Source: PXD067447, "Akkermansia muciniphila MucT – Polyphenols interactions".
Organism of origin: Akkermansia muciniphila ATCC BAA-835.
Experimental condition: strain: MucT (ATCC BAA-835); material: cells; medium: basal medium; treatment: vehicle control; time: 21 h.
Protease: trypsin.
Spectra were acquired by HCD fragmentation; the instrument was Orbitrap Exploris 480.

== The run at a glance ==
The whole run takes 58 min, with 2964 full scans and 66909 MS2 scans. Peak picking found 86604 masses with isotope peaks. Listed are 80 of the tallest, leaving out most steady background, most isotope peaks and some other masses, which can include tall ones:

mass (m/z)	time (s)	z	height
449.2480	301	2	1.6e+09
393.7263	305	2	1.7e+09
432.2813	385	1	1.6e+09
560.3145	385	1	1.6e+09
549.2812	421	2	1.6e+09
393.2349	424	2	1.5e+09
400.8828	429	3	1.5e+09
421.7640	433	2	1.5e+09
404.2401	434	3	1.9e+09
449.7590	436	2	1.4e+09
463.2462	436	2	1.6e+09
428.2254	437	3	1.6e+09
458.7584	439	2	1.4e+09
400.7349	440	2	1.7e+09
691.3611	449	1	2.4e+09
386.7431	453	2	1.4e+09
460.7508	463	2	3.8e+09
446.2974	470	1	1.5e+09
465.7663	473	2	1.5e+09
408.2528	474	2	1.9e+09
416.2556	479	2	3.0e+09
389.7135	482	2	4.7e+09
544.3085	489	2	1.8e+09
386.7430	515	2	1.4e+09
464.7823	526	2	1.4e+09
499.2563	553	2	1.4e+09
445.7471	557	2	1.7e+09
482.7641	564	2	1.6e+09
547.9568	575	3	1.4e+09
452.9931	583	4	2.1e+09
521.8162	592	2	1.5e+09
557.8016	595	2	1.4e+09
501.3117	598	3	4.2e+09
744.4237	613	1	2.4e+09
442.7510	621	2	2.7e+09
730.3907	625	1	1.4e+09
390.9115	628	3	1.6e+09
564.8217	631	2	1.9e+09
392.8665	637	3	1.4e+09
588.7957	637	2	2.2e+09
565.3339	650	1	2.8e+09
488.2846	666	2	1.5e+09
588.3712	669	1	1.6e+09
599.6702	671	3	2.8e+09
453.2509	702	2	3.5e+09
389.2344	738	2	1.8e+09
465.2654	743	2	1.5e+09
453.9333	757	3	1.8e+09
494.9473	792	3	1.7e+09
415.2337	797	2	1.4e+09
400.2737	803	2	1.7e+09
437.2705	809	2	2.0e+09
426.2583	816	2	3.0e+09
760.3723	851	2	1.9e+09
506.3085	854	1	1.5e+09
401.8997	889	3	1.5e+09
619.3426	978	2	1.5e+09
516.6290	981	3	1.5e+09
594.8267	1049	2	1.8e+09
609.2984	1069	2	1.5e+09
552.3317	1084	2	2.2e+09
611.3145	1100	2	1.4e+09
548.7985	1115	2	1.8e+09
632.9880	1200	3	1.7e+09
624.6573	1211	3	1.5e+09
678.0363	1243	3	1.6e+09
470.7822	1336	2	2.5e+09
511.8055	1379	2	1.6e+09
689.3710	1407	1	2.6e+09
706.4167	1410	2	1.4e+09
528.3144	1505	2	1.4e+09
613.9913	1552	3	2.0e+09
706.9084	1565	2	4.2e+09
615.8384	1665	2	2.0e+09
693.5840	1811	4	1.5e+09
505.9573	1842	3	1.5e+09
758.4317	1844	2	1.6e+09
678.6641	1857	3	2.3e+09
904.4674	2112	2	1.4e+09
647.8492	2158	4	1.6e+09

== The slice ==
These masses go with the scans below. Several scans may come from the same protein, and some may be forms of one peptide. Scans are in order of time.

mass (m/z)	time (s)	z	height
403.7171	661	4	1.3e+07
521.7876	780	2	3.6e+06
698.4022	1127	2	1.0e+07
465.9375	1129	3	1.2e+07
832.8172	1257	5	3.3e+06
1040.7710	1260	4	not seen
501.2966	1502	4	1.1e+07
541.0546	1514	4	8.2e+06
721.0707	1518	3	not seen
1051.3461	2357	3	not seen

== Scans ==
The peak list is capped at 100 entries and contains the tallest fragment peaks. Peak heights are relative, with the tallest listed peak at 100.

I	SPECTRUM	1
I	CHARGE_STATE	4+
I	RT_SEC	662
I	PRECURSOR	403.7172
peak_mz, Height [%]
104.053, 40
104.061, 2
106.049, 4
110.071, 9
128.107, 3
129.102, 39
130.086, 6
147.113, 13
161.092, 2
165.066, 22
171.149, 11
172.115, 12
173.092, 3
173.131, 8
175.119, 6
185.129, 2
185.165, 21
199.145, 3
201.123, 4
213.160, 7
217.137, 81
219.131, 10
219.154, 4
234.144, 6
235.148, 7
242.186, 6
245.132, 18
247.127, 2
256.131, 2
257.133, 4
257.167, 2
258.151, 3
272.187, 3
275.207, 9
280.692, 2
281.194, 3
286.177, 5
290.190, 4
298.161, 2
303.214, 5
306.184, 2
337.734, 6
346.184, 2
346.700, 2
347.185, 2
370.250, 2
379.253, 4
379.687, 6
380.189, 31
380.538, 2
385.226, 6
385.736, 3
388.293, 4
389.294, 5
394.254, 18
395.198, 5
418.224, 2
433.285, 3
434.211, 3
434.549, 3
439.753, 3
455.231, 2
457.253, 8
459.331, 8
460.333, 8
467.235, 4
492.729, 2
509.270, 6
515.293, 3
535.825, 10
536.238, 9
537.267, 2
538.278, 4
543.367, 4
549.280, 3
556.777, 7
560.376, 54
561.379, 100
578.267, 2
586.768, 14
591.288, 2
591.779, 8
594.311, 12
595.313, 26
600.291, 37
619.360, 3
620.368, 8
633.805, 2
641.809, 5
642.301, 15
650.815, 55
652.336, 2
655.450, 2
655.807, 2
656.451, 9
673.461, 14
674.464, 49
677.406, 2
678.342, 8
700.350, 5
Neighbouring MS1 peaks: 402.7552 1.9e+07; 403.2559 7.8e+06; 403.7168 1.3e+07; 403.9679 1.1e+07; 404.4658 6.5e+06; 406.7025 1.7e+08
Identified fragments: nothing assigned
Best candidate: none found

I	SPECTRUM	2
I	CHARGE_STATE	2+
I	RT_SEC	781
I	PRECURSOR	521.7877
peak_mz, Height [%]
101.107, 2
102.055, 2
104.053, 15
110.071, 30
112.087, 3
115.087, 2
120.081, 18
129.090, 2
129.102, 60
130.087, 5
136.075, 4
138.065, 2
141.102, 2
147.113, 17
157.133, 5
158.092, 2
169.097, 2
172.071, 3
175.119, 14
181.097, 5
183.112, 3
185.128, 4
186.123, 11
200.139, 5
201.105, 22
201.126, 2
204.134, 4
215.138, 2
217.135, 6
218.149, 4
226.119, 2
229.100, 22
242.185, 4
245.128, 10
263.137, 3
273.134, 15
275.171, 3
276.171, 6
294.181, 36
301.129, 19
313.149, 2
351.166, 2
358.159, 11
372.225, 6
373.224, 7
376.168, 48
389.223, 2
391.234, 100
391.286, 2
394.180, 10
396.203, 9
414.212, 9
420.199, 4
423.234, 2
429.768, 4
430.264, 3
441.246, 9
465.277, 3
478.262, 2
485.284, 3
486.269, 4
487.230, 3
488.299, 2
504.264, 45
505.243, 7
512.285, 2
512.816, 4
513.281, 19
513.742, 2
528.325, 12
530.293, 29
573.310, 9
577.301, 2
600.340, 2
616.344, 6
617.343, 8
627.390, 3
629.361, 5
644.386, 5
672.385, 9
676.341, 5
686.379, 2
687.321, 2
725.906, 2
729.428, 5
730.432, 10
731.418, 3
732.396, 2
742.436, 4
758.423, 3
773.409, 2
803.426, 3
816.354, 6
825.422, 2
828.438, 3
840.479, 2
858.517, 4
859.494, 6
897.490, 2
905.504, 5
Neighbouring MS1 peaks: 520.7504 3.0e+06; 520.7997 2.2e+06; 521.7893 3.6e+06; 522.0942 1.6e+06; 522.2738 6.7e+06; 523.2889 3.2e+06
Identified fragments: 101.11 is imm(K), 110.07 is imm(H), 136.08 is imm(Y), 200.14 is y(2)-H2O, 201.13 is y(2)-NH3, 218.15 is y(2), 273.13 is a(2), 275.17 is y(3), 301.13 is b(2), 396.20 is b(3)-H2O, 414.21 is b(3), 485.28 is a(4), 512.29 is y(6)-H2O, 513.28 is b(4), 530.29 is y(6), 629.36 is y(7), 742.44 is y(8), 825.42 is b(8), 905.50 is y(9)
Best candidate: HYLVPGTGKA
ID confidence: 99%
From: Multidrug export protein MepA (Amuc_1813, B2UN20)

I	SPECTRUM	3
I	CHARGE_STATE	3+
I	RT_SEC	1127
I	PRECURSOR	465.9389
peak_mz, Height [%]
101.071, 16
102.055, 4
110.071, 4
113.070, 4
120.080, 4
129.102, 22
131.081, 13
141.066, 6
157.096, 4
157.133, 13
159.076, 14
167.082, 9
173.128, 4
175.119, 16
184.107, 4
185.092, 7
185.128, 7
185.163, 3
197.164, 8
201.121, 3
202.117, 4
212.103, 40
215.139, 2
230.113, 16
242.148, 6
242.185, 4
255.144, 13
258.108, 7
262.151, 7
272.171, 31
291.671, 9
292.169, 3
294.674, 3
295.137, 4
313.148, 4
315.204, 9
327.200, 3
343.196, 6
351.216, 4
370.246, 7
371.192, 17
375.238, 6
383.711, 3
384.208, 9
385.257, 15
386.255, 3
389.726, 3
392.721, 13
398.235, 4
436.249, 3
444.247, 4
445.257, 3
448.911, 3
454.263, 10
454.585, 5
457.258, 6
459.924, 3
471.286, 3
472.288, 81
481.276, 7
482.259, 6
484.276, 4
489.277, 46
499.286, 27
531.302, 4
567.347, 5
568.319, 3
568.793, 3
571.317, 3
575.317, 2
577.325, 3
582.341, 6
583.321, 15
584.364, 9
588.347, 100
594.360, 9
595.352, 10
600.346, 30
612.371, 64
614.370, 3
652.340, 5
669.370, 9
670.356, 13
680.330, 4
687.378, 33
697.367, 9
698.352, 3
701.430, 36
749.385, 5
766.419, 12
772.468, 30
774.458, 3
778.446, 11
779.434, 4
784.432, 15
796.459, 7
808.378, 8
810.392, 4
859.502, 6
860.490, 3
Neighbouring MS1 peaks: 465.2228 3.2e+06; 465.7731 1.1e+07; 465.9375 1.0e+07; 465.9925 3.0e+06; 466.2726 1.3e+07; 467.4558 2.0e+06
Identified fragments: 101.07 is imm(Q), 102.06 is imm(E), 157.10 is internal PS-CO, 167.08 is internal PS-H2O, 175.12 is y(1), 185.09 is internal PS, 242.15 is internal LQ, 242.19 is b(2), 255.14 is y(2)-NH3, 258.11 is internal QE, 272.17 is y(2), 291.67 is y(5)-H2O^2, 370.25 is b(3), 371.19 is internal LQE, 383.71 is y(7)-H2O^2, 384.21 is y(7)-NH3^2, 385.26 is y(3), 389.73 is b(7)-H2O^2, 392.72 is y(7)^2, 472.29 is y(4), 481.28 is b(4)-H2O, 482.26 is b(4)-NH3, 484.28 is internal LQEL, 499.29 is b(4), 582.34 is y(5)-H2O, 583.32 is y(5)-NH3, 594.36 is b(5)-H2O, 595.35 is b(5)-NH3, 600.35 is y(5), 612.37 is b(5), 669.37 is y(6)-H2O, 670.36 is y(6)-NH3, 687.38 is y(6), 766.42 is y(7)-H2O, 778.45 is b(7)-H2O, 779.43 is b(7)-NH3, 784.43 is y(7), 796.46 is b(7)
Best candidate: KLQELPSQSLPR
ID confidence: 99%
From: DNA repair protein RadC (Amuc_1231, B2URH1)
Probably mixed in: ASAIVNLSR, charge 2, m/z 465.77; its peaks: 159.08 is b(2), 230.11 is b(3), 262.15 is y(2), 343.20 is b(4), 375.24 is y(3), 489.28 is y(4), 588.35 is y(5), 701.43 is y(6), 772.47 is y(7), 859.50 is y(8)

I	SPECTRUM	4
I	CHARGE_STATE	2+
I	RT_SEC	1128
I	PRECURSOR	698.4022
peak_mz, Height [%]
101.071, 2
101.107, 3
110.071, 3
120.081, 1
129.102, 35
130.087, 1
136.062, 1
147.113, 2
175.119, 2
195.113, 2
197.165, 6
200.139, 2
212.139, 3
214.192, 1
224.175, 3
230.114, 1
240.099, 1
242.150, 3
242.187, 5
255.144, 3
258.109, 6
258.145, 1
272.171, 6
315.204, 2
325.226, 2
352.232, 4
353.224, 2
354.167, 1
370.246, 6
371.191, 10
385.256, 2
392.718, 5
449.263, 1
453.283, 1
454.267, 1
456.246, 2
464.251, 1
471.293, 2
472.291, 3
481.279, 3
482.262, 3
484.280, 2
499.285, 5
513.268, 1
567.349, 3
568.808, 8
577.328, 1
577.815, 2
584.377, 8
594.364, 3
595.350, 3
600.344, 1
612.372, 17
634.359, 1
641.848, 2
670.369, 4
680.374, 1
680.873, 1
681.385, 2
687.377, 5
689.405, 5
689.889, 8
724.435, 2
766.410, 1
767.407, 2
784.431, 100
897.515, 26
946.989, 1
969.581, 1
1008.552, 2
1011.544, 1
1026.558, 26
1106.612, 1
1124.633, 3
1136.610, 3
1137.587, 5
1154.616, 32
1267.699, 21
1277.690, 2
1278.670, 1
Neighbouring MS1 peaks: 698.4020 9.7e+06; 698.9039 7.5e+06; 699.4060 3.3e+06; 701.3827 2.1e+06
The same neutral mass as scan 3, at another charge and at about the same time. Shared peaks include that scan's y(1), y(2), y(3), y(4), y(5), y(6), y(7) and y(7)^2.
Identified fragments: 101.07 is imm(Q), 101.11 is a(1), 175.12 is y(1), 214.19 is a(2), 224.18 is b(2)-H2O, 230.11 is internal QE-CO, 240.10 is internal QE-H2O, 242.15 is internal LQ, 242.19 is b(2), 255.14 is y(2)-NH3, 258.11 is internal QE, 272.17 is y(2), 352.23 is b(3)-H2O, 353.22 is b(3)-NH3, 370.25 is b(3), 371.19 is internal LQE, 385.26 is y(3), 392.72 is y(7)^2, 449.26 is y(8)^2, 471.29 is a(4), 472.29 is y(4), 481.28 is b(4)-H2O, 482.26 is b(4)-NH3, 484.28 is internal LQEL, 499.29 is b(4), 513.27 is internal PSQSL, 568.81 is y(10)-H2O^2, 577.82 is y(10)^2, 584.38 is a(5), 594.36 is b(5)-H2O, 595.35 is b(5)-NH3, 600.34 is y(5), 612.37 is b(5), 634.36 is y(11)^2, 687.38 is y(6), 689.41 is prec-H2O^2, 689.89 is prec-NH3^2, 766.41 is y(7)-H2O, 767.41 is y(7)-NH3, 784.43 is y(7), 897.52 is y(8), 1008.55 is y(9)-H2O, 1011.54 is b(9), 1026.56 is y(9), 1106.61 is b(10)-H2O, 1124.63 is b(10), 1136.61 is y(10)-H2O, 1137.59 is y(10)-NH3, 1154.62 is y(10), 1267.70 is y(11)
Best candidate: KLQELPSQSLPR
ID confidence: 99%
From: DNA repair protein RadC (Amuc_1231, B2URH1)

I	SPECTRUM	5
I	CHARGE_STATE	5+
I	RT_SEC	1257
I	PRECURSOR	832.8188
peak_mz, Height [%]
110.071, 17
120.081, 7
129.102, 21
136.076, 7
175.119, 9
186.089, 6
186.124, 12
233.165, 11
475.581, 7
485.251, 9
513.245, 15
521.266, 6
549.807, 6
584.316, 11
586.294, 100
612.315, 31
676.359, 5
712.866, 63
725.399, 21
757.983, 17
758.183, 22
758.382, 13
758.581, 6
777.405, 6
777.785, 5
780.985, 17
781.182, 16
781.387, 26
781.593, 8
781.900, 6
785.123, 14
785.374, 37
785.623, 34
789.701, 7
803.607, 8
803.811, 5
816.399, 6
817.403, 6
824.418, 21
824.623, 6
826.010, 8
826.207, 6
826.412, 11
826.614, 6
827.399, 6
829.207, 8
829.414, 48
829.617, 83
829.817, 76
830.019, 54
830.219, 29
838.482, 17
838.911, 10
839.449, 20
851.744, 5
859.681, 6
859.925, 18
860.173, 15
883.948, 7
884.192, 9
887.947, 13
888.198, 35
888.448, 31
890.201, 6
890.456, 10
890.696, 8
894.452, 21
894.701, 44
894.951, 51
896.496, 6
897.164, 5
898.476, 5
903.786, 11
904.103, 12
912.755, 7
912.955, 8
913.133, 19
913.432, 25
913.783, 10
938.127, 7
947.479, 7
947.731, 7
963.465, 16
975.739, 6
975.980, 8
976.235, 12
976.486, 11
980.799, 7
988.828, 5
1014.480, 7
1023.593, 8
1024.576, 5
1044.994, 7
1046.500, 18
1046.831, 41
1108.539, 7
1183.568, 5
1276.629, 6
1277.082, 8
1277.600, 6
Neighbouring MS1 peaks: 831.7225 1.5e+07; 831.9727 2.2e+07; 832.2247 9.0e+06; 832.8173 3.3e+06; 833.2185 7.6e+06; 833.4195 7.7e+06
Identified fragments: 110.07 is imm(H), 120.08 is imm(F), 136.08 is imm(Y), 175.12 is y(1), 233.17 is a(2), 475.58 is y(13)^3, 485.25 is a(4), 513.25 is b(4), 521.27 is y(14)^3, 549.81 is y(9)^2, 584.32 is a(5), 586.29 is y(5), 612.32 is b(5), 712.87 is y(13)^2, 725.40 is b(6), 781.39 is y(14)^2, 829.21 is prec-H2O^5, 829.41 is y(7), 838.48 is b(7), 963.47 is y(17)^2, 1023.59 is b(9), 1044.99 is y(18)^2, 1046.50 is y(27)^3, 1046.83 is y(27)^3 iso1
Best candidate: FLDHVIIGKPTETTNKNYYSYNHPGGDRLKDPGQER
ID confidence: 90%
From: DNA repair protein RadC (Amuc_1231, B2URH1)

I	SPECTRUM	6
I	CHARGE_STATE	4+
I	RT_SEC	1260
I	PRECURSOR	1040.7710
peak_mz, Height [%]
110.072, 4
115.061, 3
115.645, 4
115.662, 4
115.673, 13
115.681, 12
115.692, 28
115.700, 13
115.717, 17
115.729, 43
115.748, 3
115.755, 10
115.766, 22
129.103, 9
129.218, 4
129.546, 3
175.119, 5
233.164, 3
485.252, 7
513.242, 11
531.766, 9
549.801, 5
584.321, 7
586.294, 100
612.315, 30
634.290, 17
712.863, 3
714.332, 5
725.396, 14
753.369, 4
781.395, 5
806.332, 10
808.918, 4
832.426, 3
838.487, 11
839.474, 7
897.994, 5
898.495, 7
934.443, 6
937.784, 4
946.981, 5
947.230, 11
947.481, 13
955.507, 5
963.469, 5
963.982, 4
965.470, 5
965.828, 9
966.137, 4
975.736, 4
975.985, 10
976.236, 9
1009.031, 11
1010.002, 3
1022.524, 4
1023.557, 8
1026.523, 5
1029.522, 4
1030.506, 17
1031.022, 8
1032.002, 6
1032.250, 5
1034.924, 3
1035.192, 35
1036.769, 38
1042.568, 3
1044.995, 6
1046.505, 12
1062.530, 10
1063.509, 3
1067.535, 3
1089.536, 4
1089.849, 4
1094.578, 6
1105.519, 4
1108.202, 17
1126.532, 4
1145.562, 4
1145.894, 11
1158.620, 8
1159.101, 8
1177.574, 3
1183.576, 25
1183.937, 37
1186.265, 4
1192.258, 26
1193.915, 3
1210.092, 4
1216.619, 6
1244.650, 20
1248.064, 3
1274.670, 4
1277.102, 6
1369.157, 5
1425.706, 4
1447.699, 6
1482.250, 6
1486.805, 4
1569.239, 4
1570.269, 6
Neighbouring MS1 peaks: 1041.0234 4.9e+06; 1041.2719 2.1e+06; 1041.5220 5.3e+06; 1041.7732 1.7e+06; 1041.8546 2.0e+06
Same neutral mass as scan 5, in a different charge state and at about the same time. The peaks in common include scan 5's y(1), y(5), y(9)^2, y(13)^2, y(14)^2, y(17)^2, y(18)^2 and y(27)^3.
Identified fragments: 110.07 is imm(H), 175.12 is y(1), 233.16 is a(2), 485.25 is a(4), 513.24 is b(4), 549.80 is y(9)^2, 584.32 is a(5), 586.29 is y(5), 612.32 is b(5), 712.86 is y(13)^2, 725.40 is b(6), 781.40 is y(14)^2, 838.49 is b(7), 897.99 is b(16)^2, 898.50 is b(16)^2 iso1, 946.98 is y(33)^4, 947.23 is y(33)^4 iso1, 947.48 is y(33)^4 iso2, 963.47 is y(17)^2, 975.74 is y(34)^4, 975.99 is y(34)^4 iso1, 976.24 is y(34)^4 iso2, 1045.00 is y(18)^2, 1046.51 is y(27)^3, 1108.20 is y(29)^3, 1126.53 is y(19)^2, 1145.89 is y(30)^3, 1183.58 is y(31)^3, 1192.26 is b(31)^3, 1216.62 is y(32)^3, 1569.24 is y(27)^2
Best candidate: FLDHVIIGKPTETTNKNYYSYNHPGGDRLKDPGQER
ID confidence: 90%
From: DNA repair protein RadC (Amuc_1231, B2URH1)

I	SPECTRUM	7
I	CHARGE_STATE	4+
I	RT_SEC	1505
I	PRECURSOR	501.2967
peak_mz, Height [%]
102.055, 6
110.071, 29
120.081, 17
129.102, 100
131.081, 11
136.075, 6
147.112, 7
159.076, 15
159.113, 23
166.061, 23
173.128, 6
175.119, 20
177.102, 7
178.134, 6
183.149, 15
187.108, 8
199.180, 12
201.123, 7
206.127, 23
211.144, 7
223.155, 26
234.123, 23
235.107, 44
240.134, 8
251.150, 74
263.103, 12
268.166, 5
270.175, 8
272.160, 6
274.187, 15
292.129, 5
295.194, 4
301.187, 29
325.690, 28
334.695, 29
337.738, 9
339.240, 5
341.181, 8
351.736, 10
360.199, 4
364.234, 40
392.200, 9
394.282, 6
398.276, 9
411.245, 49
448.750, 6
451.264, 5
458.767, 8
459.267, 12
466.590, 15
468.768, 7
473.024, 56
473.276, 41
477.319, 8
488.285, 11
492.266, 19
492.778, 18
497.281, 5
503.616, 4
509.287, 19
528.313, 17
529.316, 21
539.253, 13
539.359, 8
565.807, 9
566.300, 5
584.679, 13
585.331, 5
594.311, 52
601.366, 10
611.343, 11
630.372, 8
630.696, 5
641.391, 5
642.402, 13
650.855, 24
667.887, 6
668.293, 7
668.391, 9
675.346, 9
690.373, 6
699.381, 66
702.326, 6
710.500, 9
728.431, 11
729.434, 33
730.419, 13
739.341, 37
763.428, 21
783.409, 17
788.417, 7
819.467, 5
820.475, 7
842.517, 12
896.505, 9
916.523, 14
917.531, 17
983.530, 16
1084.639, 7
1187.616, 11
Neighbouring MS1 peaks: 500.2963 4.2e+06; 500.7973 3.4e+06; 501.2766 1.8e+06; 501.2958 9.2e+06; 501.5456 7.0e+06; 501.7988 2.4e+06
Identified fragments: 102.06 is imm(E), 110.07 is imm(H), 120.08 is imm(F), 173.13 is internal SL-CO, 175.12 is y(1), 183.15 is internal PL-CO, 201.12 is internal SL, 206.13 is y(3)^2, 211.14 is internal PL, 223.16 is a(2), 235.11 is internal FS, 251.15 is b(2), 268.17 is internal PLG, 270.18 is y(4)^2, 274.19 is y(2), 292.13 is internal GFS, 325.69 is y(5)-H2O^2, 334.70 is y(5)^2, 339.24 is internal IKP, 351.74 is b(6)^2, 364.23 is b(3), 411.25 is y(3), 448.75 is y(7)^2, 466.59 is y(12)^3, 473.02 is y(16)^4, 473.28 is y(16)^4 iso1, 477.32 is b(4), 492.27 is y(8)^2, 509.29 is y(13)^3, 565.81 is y(9)^2, 584.68 is y(15)^3, 594.31 is y(10)^2, 650.86 is y(11)^2, 668.39 is y(5), 690.37 is y(12)-H2O^2, 699.38 is y(12)^2, 763.43 is y(13)^2, 783.41 is y(6), 983.53 is y(8), 1187.62 is y(10)
Best candidate: LHLIKPLGFSLDEKHVR
ID confidence: 99%
From: Putative tRNA (cytidine(34)-2'-O)-methyltransferase (Amuc_1574, B2ULK7)

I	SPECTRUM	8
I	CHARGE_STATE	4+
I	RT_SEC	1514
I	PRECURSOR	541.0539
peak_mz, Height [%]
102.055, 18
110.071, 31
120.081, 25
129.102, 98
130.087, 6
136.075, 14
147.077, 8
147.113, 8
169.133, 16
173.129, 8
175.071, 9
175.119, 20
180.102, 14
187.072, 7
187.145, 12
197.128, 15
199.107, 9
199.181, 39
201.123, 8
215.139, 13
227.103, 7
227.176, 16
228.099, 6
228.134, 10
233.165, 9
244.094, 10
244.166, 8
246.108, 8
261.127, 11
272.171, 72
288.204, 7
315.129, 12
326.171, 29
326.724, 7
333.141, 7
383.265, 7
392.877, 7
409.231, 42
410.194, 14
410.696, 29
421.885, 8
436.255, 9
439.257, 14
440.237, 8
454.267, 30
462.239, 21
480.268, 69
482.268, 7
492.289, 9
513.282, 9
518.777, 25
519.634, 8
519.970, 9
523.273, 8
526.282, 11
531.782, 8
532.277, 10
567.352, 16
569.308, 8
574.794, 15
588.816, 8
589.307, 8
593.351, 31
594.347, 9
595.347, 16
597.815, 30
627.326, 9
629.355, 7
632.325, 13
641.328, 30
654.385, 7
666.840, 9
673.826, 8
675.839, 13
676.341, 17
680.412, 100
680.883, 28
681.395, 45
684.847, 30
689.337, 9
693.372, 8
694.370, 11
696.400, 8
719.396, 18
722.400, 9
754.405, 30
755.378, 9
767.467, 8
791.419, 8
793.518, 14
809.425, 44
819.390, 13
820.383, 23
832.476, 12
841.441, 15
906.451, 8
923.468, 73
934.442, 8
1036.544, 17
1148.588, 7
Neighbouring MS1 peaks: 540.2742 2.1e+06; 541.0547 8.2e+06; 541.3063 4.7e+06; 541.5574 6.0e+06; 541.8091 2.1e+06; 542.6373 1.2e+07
Identified fragments: 102.06 is imm(E), 110.07 is imm(H), 147.08 is internal SS-CO, 169.13 is b(3)-H2O^2, 173.13 is internal IS-CO, 175.07 is internal SS, 175.12 is y(1), 187.15 is internal TL-CO, 197.13 is internal PV, 199.18 is a(2), 201.12 is internal IS, 215.14 is internal TL, 227.18 is b(2), 228.10 is internal SGT-H2O, 228.13 is internal LN, 244.09 is internal NE, 246.11 is internal SGT, 272.17 is y(2), 326.17 is internal PVE, 333.14 is internal SSGT, 409.23 is y(3), 439.26 is internal PVEI, 454.27 is internal KPVE, 462.24 is y(8)^2, 480.27 is y(4), 518.78 is y(9)^2, 569.31 is y(10)^2, 588.82 is y(11)-H2O^2, 589.31 is y(11)-NH3^2, 593.35 is y(5), 597.82 is y(11)^2, 632.33 is y(12)-H2O^2, 641.33 is y(12)^2, 675.84 is y(13)-H2O^2, 676.34 is y(13)-H2O^2 iso1, 684.85 is y(13)^2, 791.42 is y(7)-H2O, 793.52 is b(7), 809.43 is y(7), 906.45 is y(8)-NH3, 923.47 is y(8), 1036.54 is y(9)
Best candidate: LIKPVEISSGTLNESIAHPR
ID confidence: 99%
From: DNA repair protein RadC (Amuc_1231, B2URH1)

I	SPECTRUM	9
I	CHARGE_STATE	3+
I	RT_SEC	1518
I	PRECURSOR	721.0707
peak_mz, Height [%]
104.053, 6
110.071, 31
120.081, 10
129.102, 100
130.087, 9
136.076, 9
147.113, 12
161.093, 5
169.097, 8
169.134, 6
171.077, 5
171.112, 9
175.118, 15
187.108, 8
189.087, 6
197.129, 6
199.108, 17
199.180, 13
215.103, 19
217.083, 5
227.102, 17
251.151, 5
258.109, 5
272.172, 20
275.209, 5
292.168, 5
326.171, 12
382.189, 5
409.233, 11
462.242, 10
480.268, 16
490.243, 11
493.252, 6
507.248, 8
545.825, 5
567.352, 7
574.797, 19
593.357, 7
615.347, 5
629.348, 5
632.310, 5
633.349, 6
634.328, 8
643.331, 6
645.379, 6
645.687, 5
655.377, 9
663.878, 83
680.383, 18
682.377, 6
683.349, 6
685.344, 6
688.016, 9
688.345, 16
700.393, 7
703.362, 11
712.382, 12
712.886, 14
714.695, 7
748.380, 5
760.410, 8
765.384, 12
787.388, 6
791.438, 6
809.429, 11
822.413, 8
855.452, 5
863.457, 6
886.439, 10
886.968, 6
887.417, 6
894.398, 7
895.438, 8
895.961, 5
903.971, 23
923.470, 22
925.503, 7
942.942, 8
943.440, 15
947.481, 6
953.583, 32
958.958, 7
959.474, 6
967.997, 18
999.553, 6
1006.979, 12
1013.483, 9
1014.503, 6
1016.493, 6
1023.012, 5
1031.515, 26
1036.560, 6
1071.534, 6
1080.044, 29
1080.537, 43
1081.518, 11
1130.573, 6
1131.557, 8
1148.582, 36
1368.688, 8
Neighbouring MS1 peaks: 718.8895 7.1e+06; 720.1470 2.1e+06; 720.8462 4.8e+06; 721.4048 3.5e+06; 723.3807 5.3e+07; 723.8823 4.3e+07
The same neutral mass as scan 8, in a different charge state and at about the same time. Shared peaks include that scan's y(2), y(3), y(4), y(5), y(7), y(8), y(8)^2 and y(9).
Identified fragments: 110.07 is imm(H), 169.13 is b(3)-H2O^2, 175.12 is y(1), 199.18 is a(2), 272.17 is y(2), 409.23 is y(3), 462.24 is y(8)^2, 480.27 is y(4), 593.36 is y(5), 680.38 is y(6), 809.43 is y(7), 855.45 is y(16)^2, 903.97 is y(17)^2, 923.47 is y(8), 1036.56 is y(9), 1368.69 is y(13)
Best candidate: LIKPVEISSGTLNESIAHPR
ID confidence: 99%
From: DNA repair protein RadC (Amuc_1231, B2URH1)

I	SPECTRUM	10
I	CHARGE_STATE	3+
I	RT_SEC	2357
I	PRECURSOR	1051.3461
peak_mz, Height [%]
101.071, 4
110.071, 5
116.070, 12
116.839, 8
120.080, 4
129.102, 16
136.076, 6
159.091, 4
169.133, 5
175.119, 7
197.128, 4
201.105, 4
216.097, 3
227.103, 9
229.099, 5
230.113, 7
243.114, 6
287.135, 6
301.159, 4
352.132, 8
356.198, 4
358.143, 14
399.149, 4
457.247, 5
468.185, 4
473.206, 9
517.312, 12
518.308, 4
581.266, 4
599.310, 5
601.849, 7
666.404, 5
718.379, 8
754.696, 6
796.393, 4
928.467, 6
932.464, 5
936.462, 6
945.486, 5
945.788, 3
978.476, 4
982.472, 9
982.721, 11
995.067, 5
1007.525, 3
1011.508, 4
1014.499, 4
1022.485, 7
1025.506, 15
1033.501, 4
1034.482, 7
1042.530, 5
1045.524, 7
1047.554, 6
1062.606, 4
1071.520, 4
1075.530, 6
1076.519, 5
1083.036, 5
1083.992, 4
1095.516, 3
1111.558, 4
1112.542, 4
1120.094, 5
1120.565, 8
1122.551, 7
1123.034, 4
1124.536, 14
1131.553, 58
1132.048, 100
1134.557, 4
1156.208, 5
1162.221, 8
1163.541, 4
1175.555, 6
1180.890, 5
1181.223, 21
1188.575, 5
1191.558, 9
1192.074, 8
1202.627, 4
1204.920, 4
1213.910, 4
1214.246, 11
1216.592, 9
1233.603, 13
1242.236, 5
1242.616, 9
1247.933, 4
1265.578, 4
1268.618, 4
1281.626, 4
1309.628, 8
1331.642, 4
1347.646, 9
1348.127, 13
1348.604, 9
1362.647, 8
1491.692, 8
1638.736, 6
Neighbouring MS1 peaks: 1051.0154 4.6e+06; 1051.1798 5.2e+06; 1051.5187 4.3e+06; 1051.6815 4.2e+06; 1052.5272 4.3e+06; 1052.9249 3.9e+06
Identified fragments: nothing assigned
Best candidate: no reliable match
Several fragments fit a peptide of similar m/z: MGYLFEEGTFSEIGMHVR, charge 2, m/z 1051.99; its peaks: 175.12 is y(1), 352.13 is b(3), 599.31 is y(5), 928.47 is y(8), 1075.53 is y(9), 1233.60 is y(11), 1362.65 is y(12), 1491.69 is y(13)

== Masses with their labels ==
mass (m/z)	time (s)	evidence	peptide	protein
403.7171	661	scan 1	unassigned	-
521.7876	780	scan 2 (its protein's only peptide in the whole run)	HYLVPGTGKA	Multidrug export protein MepA (B2UN20) (rests on one peptide)
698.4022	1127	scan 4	KLQELPSQSLPR	DNA repair protein RadC (B2URH1)
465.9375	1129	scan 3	KLQELPSQSLPR	DNA repair protein RadC (B2URH1)
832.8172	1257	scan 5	FLDHVIIGKPTETTNKNYYSYNHPGGDRLKDPGQER	DNA repair protein RadC (B2URH1)
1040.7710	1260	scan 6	FLDHVIIGKPTETTNKNYYSYNHPGGDRLKDPGQER	DNA repair protein RadC (B2URH1)
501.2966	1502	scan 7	LHLIKPLGFSLDEKHVR	Putative tRNA (cytidine(34)-2'-O)-methyltransferase (B2ULK7)
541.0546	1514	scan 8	LIKPVEISSGTLNESIAHPR	DNA repair protein RadC (B2URH1)
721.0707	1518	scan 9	LIKPVEISSGTLNESIAHPR	DNA repair protein RadC (B2URH1)
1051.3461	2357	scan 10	unassigned	-

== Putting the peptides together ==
- Scans 3, 4, 5, 6, 8 and 9: 3 peptides of DNA repair protein RadC (Amuc_1231, B2URH1). These scans cover residues 5-16, 139-158 and 207-242 of its 246 residues.